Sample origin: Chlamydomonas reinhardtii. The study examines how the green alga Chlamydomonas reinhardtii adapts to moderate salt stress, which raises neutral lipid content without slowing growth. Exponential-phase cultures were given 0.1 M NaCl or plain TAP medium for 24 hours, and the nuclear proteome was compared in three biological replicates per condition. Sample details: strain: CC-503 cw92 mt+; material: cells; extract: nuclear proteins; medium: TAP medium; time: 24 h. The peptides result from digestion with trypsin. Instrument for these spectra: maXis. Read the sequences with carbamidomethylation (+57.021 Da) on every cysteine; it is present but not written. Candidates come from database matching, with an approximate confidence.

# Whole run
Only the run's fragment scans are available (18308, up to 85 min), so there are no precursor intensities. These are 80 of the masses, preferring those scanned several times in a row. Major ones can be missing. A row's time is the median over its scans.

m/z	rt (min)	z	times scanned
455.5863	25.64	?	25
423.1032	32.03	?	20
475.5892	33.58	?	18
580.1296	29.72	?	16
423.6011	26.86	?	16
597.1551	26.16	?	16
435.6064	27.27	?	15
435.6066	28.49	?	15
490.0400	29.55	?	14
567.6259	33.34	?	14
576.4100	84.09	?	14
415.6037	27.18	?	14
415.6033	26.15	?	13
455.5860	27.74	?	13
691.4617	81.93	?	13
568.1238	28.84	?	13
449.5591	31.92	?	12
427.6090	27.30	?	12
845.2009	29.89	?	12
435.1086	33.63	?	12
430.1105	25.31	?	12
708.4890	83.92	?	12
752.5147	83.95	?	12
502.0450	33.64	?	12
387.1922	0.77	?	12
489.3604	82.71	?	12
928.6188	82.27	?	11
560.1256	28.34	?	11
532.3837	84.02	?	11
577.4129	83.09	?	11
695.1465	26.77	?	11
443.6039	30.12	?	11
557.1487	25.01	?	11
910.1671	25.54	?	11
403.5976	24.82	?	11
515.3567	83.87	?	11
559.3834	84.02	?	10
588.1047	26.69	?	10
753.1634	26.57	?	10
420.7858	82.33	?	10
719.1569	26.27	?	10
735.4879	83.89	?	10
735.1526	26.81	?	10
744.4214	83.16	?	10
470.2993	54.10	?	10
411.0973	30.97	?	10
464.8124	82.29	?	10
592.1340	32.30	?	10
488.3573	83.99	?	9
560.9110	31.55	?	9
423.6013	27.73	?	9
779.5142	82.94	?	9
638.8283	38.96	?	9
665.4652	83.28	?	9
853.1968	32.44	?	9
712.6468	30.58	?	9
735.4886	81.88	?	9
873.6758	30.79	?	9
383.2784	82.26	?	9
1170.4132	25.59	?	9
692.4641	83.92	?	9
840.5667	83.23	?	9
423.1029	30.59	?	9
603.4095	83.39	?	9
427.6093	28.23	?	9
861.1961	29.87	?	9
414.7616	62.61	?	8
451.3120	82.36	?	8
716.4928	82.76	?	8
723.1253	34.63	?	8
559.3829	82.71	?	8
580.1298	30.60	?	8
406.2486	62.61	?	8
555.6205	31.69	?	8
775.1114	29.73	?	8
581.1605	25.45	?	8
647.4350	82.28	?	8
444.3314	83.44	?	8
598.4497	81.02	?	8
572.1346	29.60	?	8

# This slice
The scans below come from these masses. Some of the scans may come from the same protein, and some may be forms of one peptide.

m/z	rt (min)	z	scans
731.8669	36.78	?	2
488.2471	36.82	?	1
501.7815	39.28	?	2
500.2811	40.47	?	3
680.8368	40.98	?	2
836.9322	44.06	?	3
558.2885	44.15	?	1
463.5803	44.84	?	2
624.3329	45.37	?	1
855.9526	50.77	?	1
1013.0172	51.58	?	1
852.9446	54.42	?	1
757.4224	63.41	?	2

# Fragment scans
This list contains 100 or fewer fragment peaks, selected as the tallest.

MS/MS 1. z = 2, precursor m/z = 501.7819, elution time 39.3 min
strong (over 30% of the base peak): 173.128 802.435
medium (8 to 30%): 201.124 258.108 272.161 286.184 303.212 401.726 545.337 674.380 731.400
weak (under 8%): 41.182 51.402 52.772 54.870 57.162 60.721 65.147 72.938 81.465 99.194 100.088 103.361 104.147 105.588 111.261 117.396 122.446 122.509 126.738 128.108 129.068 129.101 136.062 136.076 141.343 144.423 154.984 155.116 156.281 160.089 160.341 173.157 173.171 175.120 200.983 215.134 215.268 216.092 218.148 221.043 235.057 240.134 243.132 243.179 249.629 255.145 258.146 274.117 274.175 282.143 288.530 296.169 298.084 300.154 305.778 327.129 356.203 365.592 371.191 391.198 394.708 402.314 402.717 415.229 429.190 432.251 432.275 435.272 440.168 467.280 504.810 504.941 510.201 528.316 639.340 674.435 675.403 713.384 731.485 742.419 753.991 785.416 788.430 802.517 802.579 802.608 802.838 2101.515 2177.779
Plausible peptides:
- SIAGELEKR 0.99
Protein: Uncharacterized protein (CHLRE_06g259100v5, A0A2K3DMK6)
Explained peaks: 173.128 [a2], 175.120 [y1], 201.124 [b2], 240.134 [internal EK-H2O], 243.132 [internal EL], 258.108 [internal AGE], 258.146 [internal EK], 272.161 [b3], 282.143 [internal GEL-H2O], 286.184 [y2-NH3], 300.154 [internal GEL], 303.212 [y2], 371.191 [internal IAGE], 401.726 [y7^2], 415.229 [y3-NH3], 432.251 [y3], 528.316 [y4-NH3], 545.337 [y4], 674.380 [y5], 713.384 [y6-H2O], 731.400 [y6], 785.416 [y7-NH3], 802.435 [y7]

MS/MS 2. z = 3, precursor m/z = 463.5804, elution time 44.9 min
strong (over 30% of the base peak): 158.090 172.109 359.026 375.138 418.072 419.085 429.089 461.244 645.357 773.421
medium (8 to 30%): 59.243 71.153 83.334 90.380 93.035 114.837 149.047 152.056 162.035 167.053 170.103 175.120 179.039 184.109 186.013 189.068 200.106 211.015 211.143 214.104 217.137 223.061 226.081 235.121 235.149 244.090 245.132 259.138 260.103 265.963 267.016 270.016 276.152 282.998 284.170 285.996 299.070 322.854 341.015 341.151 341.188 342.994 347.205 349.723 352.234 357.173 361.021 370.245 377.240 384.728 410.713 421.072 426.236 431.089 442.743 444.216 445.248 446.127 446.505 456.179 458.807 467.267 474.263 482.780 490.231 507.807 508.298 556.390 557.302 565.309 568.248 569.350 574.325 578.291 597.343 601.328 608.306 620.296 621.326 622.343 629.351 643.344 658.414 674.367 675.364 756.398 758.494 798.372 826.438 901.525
Plausible peptides:
- MQDLKQALNATR 0.99
Protein: Uncharacterized protein (CHLRE_06g259100v5, A0A2K3DMK6)
Explained peaks: 158.090 [y1-NH3], 175.120 [y1], 259.138 [y2-NH3], 260.103 [b2], 347.205 [y3], 357.173 [internal QDL], 370.245 [internal LKQ], 375.138 [b3], 442.743 [y8-NH3^2], 444.216 [y4-NH3], 461.244 [y4], 507.807 [y9^2], 557.302 [y5-NH3], 565.309 [y10^2], 574.325 [y5], 629.351 [y11^2], 645.357 [y6], 756.398 [y7-NH3], 773.421 [y7], 798.372 [b7-NH3], 901.525 [y8]

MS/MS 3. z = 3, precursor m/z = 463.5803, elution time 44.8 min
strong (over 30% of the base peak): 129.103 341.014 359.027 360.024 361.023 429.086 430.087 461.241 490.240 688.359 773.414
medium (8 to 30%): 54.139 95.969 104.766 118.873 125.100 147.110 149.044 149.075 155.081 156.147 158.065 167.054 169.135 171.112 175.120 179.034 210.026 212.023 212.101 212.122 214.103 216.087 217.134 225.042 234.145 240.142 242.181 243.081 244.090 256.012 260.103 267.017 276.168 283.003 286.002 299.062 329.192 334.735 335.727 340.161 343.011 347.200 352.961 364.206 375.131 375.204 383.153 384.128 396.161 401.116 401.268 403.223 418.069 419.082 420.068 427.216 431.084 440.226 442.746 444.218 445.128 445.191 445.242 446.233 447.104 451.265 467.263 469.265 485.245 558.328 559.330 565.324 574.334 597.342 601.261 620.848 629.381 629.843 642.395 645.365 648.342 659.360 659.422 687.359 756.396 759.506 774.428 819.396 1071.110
Same precursor as scan 2 and at about the same time. Recurring here: scan 2's b2, b3, y1, y3, y4, y5, y6 and y7.
Plausible peptides:
- MQDLKQALNATR 0.99
Protein: Uncharacterized protein (CHLRE_06g259100v5, A0A2K3DMK6)
Explained peaks: 175.120 [y1], 243.081 [b2-NH3], 260.103 [b2], 276.168 [y2], 329.192 [y3-H2O], 347.200 [y3], 375.131 [b3], 442.746 [y8-NH3^2], 444.218 [y4-NH3], 451.265 [y8^2], 461.241 [y4], 565.324 [y10^2], 574.334 [y5], 620.848 [y11-NH3^2], 645.365 [y6], 756.396 [y7-NH3], 773.414 [y7]

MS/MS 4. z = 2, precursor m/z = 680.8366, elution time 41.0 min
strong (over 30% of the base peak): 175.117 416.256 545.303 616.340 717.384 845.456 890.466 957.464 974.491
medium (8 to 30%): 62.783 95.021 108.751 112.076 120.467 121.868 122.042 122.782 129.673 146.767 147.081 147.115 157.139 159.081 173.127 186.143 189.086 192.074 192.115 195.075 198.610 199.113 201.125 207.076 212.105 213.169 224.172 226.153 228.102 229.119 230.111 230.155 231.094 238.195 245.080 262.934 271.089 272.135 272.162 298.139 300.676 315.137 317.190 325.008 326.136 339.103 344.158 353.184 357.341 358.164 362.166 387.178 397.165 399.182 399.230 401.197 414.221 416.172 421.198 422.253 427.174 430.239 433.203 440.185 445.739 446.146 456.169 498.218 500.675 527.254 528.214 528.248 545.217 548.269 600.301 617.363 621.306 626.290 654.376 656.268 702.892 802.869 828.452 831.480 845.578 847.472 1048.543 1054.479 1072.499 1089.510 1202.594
Plausible peptides:
- ASLDEQTAEVAAR 0.99
Protein: Uncharacterized protein (CHLRE_06g259100v5, A0A2K3DMK6)
Explained peaks: 175.117 [y1], 272.162 [b3], 317.190 [y3], 387.178 [b4], 399.230 [y4-NH3], 414.221 [y8-H2O^2], 416.256 [y4], 498.218 [b5-H2O], 545.303 [y5], 616.340 [y6], 626.290 [b6-H2O], 717.384 [y7], 845.456 [y8], 957.464 [y9-NH3], 974.491 [y9], 1072.499 [y10-NH3], 1089.510 [y10], 1202.594 [y11]

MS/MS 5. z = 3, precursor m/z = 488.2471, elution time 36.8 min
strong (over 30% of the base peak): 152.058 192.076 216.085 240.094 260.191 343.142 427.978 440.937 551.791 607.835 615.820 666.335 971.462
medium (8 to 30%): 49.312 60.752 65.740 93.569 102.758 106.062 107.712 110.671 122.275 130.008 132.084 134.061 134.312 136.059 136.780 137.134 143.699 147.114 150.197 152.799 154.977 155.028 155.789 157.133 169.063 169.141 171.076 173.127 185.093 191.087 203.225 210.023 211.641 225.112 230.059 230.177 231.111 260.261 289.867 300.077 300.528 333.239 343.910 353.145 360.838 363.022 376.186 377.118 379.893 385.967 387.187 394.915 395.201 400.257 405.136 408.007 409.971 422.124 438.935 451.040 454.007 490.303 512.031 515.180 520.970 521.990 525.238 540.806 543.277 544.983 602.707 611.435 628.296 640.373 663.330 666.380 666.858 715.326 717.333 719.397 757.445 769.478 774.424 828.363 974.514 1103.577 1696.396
Plausible peptides:
- MTQQSLGREGDLK 0.85
Protein: Uncharacterized protein (CHLRE_06g259100v5, A0A2K3DMK6)
Explained peaks: 147.114 [y1], 260.191 [y2], 343.142 [b3-H2O], 543.277 [y5-H2O], 551.791 [y10^2], 615.820 [y11^2], 666.335 [y12^2], 974.514 [y9]

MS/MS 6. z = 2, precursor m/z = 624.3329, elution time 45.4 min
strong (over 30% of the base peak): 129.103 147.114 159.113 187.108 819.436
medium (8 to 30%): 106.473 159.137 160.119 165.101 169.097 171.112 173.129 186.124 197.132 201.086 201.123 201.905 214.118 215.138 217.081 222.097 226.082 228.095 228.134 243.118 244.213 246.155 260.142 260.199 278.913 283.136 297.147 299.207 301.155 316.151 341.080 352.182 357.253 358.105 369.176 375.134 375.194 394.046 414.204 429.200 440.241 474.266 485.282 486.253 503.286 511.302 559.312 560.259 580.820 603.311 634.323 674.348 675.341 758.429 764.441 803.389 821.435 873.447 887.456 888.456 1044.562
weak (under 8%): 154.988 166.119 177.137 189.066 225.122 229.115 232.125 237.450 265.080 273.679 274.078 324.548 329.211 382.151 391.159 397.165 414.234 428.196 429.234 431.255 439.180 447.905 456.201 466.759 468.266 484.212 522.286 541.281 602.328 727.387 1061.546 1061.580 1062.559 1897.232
Plausible peptides:
- SVELGKMQDLK 0.99
Protein: Uncharacterized protein (CHLRE_06g259100v5, A0A2K3DMK6)
Explained peaks: 129.103 [y1-H2O], 147.114 [y1], 159.113 [a2], 169.097 [b2-H2O], 187.108 [b2], 260.199 [y2], 299.207 [internal LGK], 316.151 [b3], 375.134 [internal MQD], 429.234 [b4], 466.759 [y8^2], 486.253 [b5], 503.286 [y4], 522.286 [y9-H2O^2], 580.820 [y10^2], 634.323 [y5], 727.387 [b7-H2O], 819.436 [y7], 873.447 [b8], 1061.580 [y9]
Probable second peptide in the scan: ASSINVAEVEAR (2+), giving 246.155 [y2], 474.266 [y4], 603.311 [y5], 674.348 [y6], 887.456 [y8]

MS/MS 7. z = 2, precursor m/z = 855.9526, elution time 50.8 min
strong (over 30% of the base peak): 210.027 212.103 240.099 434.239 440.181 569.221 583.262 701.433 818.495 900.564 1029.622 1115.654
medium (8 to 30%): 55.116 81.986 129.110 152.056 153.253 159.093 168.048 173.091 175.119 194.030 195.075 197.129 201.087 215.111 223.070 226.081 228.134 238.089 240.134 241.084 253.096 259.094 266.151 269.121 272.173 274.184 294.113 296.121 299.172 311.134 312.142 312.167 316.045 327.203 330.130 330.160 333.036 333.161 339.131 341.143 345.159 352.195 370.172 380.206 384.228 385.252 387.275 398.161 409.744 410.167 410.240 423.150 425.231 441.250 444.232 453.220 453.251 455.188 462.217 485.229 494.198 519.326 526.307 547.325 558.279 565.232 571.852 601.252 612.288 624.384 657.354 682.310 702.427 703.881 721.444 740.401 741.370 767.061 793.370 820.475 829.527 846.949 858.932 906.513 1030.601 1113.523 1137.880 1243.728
Plausible peptides:
- [-17.0265]-QQAEELEAKNTVLVR 0.99
Protein: Uncharacterized protein (CHLRE_06g259100v5, A0A2K3DMK6)
Explained peaks: 175.119 [y1], 212.103 [a2], 223.070 [b2-NH3], 240.099 [b2], 274.184 [y2], 294.113 [b3-NH3], 311.134 [b3], 330.130 [internal AEE], 387.275 [y3], 423.150 [b4-NH3], 440.181 [b4], 569.221 [b5], 571.852 [y10^2], 682.310 [b6], 701.433 [y6], 829.527 [y7], 846.949 [p-H2O^2], 900.564 [y8], 1029.622 [y9]

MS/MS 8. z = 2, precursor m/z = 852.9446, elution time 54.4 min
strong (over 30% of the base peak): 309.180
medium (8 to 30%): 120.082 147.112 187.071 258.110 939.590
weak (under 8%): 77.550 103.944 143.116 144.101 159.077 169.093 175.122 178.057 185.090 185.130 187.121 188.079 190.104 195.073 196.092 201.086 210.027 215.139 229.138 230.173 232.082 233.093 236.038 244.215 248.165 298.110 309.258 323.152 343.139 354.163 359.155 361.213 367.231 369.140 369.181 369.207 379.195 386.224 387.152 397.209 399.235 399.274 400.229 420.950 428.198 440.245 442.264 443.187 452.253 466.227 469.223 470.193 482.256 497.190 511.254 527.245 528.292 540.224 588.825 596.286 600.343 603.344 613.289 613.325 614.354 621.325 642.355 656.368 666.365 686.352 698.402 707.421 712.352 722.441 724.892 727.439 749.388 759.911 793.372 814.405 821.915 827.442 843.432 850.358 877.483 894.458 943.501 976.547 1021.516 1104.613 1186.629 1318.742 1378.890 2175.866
Plausible peptides:
- DAAELTQVKQELMTK 0.99
Protein: Uncharacterized protein (CHLRE_06g259100v5, A0A2K3DMK6)
Explained peaks: 147.112 [y1], 159.077 [a2], 187.071 [b2], 248.165 [y2], 258.110 [b3], 359.155 [a4], 369.140 [b4-H2O], 379.195 [y3], 387.152 [b4], 603.344 [y10^2], 621.325 [y5], 749.388 [y6], 759.911 [y13^2], 877.483 [y7], 976.547 [y8], 1104.613 [y9], 1318.742 [y11]

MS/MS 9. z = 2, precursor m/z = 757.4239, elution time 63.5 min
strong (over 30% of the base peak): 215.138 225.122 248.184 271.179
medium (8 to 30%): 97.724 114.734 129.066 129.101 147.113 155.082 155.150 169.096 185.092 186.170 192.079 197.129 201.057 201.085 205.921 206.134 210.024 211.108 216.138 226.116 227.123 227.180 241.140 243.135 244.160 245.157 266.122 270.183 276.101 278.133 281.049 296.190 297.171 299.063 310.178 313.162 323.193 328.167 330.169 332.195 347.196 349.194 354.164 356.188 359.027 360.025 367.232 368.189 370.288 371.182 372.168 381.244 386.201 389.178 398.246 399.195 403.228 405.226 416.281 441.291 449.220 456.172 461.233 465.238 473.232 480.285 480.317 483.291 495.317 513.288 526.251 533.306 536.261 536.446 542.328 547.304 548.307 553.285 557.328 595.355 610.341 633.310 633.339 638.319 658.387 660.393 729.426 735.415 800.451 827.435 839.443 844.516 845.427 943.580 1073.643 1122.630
Plausible peptides:
- ELEAQVALLTVEAK 0.99
Protein: Uncharacterized protein (CHLRE_06g259100v5, A0A2K3DMK6)
Explained peaks: 129.101 [y1-H2O], 147.113 [y1], 215.138 [a2], 225.122 [b2-H2O], 243.135 [b2], 330.169 [y3-NH3], 347.196 [y3], 354.164 [b3-H2O], 547.304 [y5], 660.393 [y6], 844.516 [y8], 943.580 [y9]

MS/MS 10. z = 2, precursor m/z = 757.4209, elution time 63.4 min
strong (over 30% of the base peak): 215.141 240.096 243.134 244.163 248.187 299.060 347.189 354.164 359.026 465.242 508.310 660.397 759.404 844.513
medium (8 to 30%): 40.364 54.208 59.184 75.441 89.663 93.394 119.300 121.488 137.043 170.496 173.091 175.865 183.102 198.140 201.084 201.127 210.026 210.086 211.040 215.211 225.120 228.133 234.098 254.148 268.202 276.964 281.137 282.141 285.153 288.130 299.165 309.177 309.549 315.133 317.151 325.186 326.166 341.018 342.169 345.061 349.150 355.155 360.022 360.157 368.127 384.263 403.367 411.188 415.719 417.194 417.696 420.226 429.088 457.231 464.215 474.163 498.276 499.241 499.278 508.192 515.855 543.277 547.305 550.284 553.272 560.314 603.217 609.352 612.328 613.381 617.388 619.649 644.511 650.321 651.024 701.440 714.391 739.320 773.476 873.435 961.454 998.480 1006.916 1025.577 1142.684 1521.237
Same precursor as scan 9 and at about the same time. Recurring here: that scan's b2, y3, y5, y6 and y8.
Plausible peptides:
- ELEAQVALLTVEAK 0.99
Protein: Uncharacterized protein (CHLRE_06g259100v5, A0A2K3DMK6)
Explained peaks: 201.127 [y2-NH3], 215.141 [a2], 225.120 [b2-H2O], 243.134 [b2], 347.189 [y3], 354.164 [b3-H2O], 547.305 [y5], 553.272 [b5-H2O], 660.397 [y6], 773.476 [y7], 844.513 [y8], 1142.684 [y11]

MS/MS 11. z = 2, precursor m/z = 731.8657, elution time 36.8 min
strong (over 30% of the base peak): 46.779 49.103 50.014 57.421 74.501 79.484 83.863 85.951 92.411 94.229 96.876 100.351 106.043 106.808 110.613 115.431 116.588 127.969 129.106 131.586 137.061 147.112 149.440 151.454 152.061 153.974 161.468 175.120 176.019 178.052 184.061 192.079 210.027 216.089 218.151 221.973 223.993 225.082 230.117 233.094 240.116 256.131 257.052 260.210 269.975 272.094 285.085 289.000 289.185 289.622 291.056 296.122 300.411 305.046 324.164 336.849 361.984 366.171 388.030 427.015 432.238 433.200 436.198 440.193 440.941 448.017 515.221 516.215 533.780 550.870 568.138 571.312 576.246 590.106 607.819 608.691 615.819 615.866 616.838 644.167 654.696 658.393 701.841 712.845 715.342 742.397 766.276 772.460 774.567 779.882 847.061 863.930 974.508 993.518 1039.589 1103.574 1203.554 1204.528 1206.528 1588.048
Plausible peptides: no peptide assigned

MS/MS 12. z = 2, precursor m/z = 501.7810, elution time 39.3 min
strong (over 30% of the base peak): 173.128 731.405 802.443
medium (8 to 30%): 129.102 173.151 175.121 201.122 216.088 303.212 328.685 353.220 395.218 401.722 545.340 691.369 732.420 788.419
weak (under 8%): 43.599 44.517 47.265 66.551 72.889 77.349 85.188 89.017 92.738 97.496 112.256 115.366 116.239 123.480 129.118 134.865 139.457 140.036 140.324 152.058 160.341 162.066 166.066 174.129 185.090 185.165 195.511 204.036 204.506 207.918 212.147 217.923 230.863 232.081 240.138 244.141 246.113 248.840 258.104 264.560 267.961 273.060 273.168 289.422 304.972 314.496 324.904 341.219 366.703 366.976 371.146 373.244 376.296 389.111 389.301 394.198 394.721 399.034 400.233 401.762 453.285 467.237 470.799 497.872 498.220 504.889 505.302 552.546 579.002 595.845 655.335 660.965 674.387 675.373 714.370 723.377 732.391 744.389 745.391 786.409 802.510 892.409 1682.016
The same precursor as scan 1 and at about the same time. Shared peaks include scan 1's b2, y1, y2, y4, y5, y6, y7 and y7^2.
Plausible peptides:
- SIAGELEKR 0.99
Protein: Uncharacterized protein (CHLRE_06g259100v5, A0A2K3DMK6)
Explained peaks: 173.128 [a2], 175.121 [y1], 201.122 [b2], 303.212 [y2], 328.685 [y5-H2O^2], 401.722 [y7^2], 545.340 [y4], 674.387 [y5], 714.370 [y6-NH3], 731.405 [y6], 802.443 [y7]

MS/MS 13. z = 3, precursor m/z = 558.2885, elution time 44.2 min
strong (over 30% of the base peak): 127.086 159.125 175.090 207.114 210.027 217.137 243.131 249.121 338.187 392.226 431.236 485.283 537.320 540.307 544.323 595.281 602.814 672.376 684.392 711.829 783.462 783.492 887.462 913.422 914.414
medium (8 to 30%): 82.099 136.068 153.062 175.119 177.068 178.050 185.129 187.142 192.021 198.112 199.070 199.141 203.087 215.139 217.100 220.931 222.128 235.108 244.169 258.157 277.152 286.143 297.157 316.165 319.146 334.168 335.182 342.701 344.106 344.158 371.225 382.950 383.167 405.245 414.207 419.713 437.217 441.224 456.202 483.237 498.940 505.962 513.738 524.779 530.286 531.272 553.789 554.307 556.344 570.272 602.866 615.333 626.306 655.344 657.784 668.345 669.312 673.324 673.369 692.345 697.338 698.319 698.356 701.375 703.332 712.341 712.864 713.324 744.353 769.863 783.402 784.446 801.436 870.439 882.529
Plausible peptides:
- LESAVNTASQQLQQR 0.99
Protein: Uncharacterized protein (CHLRE_06g259100v5, A0A2K3DMK6)
Explained peaks: 175.119 [y1], 215.139 [a2], 243.131 [b2], 414.207 [y3-NH3], 431.236 [y3], 530.286 [y9^2], 544.323 [y4], 655.344 [y5-NH3], 672.376 [y5], 697.338 [b7-H2O], 783.402 [y6-NH3], 870.439 [y7-NH3], 887.462 [y7]

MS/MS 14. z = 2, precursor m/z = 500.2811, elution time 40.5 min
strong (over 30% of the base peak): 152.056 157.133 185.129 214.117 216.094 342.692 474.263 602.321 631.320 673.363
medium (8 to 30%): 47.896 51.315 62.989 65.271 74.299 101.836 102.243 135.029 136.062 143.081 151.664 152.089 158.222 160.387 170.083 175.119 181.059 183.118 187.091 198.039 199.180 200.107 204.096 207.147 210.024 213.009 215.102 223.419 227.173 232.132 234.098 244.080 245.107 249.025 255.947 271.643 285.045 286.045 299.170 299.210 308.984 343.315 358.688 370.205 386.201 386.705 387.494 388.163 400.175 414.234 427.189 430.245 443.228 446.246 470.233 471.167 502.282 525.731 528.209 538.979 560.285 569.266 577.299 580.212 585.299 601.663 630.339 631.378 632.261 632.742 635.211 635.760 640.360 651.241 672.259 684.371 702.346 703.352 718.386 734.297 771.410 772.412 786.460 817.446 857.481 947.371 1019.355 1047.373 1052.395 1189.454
Plausible peptides:
- AAALAQAVER 0.99
Protein: Uncharacterized protein (CHLRE_06g259100v5, A0A2K3DMK6)
Explained peaks: 143.081 [b2], 175.119 [y1], 214.117 [b3], 299.170 [internal QAV], 370.205 [internal AQAV], 386.201 [y3-NH3], 474.263 [y4], 585.299 [y5-NH3], 602.321 [y5], 673.363 [y6], 786.460 [y7], 857.481 [y8]

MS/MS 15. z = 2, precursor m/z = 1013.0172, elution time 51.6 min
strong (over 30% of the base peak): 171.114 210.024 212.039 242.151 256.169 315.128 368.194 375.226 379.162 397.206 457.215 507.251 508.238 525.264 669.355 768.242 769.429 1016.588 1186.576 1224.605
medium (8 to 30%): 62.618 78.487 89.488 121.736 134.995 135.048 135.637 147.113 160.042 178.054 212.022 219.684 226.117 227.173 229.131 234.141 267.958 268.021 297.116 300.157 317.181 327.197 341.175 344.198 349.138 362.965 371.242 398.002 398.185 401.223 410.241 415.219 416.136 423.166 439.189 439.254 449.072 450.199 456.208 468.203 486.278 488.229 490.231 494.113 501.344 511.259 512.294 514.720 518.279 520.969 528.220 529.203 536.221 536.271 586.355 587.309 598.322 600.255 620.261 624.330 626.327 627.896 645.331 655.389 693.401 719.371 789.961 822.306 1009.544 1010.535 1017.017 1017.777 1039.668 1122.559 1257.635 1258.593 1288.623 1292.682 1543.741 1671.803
Plausible peptides:
- VAALEGQVASM[+15.9949]QSIVQYSK 0.99
Protein: Uncharacterized protein (CHLRE_06g259100v5, A0A2K3DMK6)
Explained peaks: 147.113 [y1], 171.114 [b2], 234.141 [y2], 242.151 [b3], 300.157 [internal LEG], 315.128 [internal EGQ], 379.162 [internal QYS], 397.206 [y3], 507.251 [y4-H2O], 508.238 [y4-NH3], 525.264 [y4], 624.330 [y5], 669.355 [b7], 1186.576 [y10], 1257.635 [y11], 1288.623 [b13], 1292.682 [y12-CH4SO]

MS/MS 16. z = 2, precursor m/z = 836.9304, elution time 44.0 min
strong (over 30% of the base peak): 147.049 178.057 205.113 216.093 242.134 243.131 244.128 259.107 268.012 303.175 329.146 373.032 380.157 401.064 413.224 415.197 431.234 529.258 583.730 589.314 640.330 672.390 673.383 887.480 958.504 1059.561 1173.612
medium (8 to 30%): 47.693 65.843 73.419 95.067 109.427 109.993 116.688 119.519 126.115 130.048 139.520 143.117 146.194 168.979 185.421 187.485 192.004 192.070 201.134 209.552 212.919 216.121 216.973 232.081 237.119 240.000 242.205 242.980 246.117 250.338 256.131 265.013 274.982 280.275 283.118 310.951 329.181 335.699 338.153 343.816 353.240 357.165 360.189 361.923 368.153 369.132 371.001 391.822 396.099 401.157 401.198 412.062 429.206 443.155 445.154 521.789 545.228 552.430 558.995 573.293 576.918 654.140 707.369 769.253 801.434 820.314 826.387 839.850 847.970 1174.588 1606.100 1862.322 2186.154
The same neutral mass as scan 13, in a different charge state and at about the same time. The peaks in common include that scan's b2, y3, y5 and y7.
Plausible peptides:
- LESAVNTASQQLQQR 0.90
Protein: Uncharacterized protein (CHLRE_06g259100v5, A0A2K3DMK6)
Explained peaks: 243.131 [b2], 303.175 [y2], 401.198 [b4], 413.224 [y3-H2O], 431.234 [y3], 672.390 [y5], 707.369 [y13-NH3^2], 887.480 [y7], 958.504 [y8], 1059.561 [y9], 1173.612 [y10]

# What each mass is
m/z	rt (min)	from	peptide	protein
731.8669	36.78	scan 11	unassigned	-
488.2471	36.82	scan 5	MTQQSLGREGDLK	Uncharacterized protein (A0A2K3DMK6)
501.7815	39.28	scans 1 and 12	SIAGELEKR	Uncharacterized protein (A0A2K3DMK6)
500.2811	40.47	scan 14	AAALAQAVER	Uncharacterized protein (A0A2K3DMK6)
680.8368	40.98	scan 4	ASLDEQTAEVAAR	Uncharacterized protein (A0A2K3DMK6)
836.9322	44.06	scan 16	LESAVNTASQQLQQR	Uncharacterized protein (A0A2K3DMK6)
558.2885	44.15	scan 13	LESAVNTASQQLQQR	Uncharacterized protein (A0A2K3DMK6)
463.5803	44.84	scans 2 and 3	MQDLKQALNATR	Uncharacterized protein (A0A2K3DMK6)
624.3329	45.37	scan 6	SVELGKMQDLK	Uncharacterized protein (A0A2K3DMK6)
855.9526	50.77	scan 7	[-17.0265]-QQAEELEAKNTVLVR	Uncharacterized protein (A0A2K3DMK6)
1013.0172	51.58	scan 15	VAALEGQVASM[+15.9949]QSIVQYSK	Uncharacterized protein (A0A2K3DMK6)
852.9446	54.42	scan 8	DAAELTQVKQELMTK	Uncharacterized protein (A0A2K3DMK6)
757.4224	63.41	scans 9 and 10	ELEAQVALLTVEAK	Uncharacterized protein (A0A2K3DMK6)

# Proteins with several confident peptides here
- Scans 1, 2, 3, 4, 5, 6, 7, 8, 9, 10, 12, 13, 14, 15 and 16: 11 peptides of Uncharacterized protein (CHLRE_06g259100v5, A0A2K3DMK6). These scans cover residues 208-217, 339-352, 365-383, 392-406, 443-451, 458-470, 483-497, 506-518, 534-548 and 551-568 of its 1304 residues.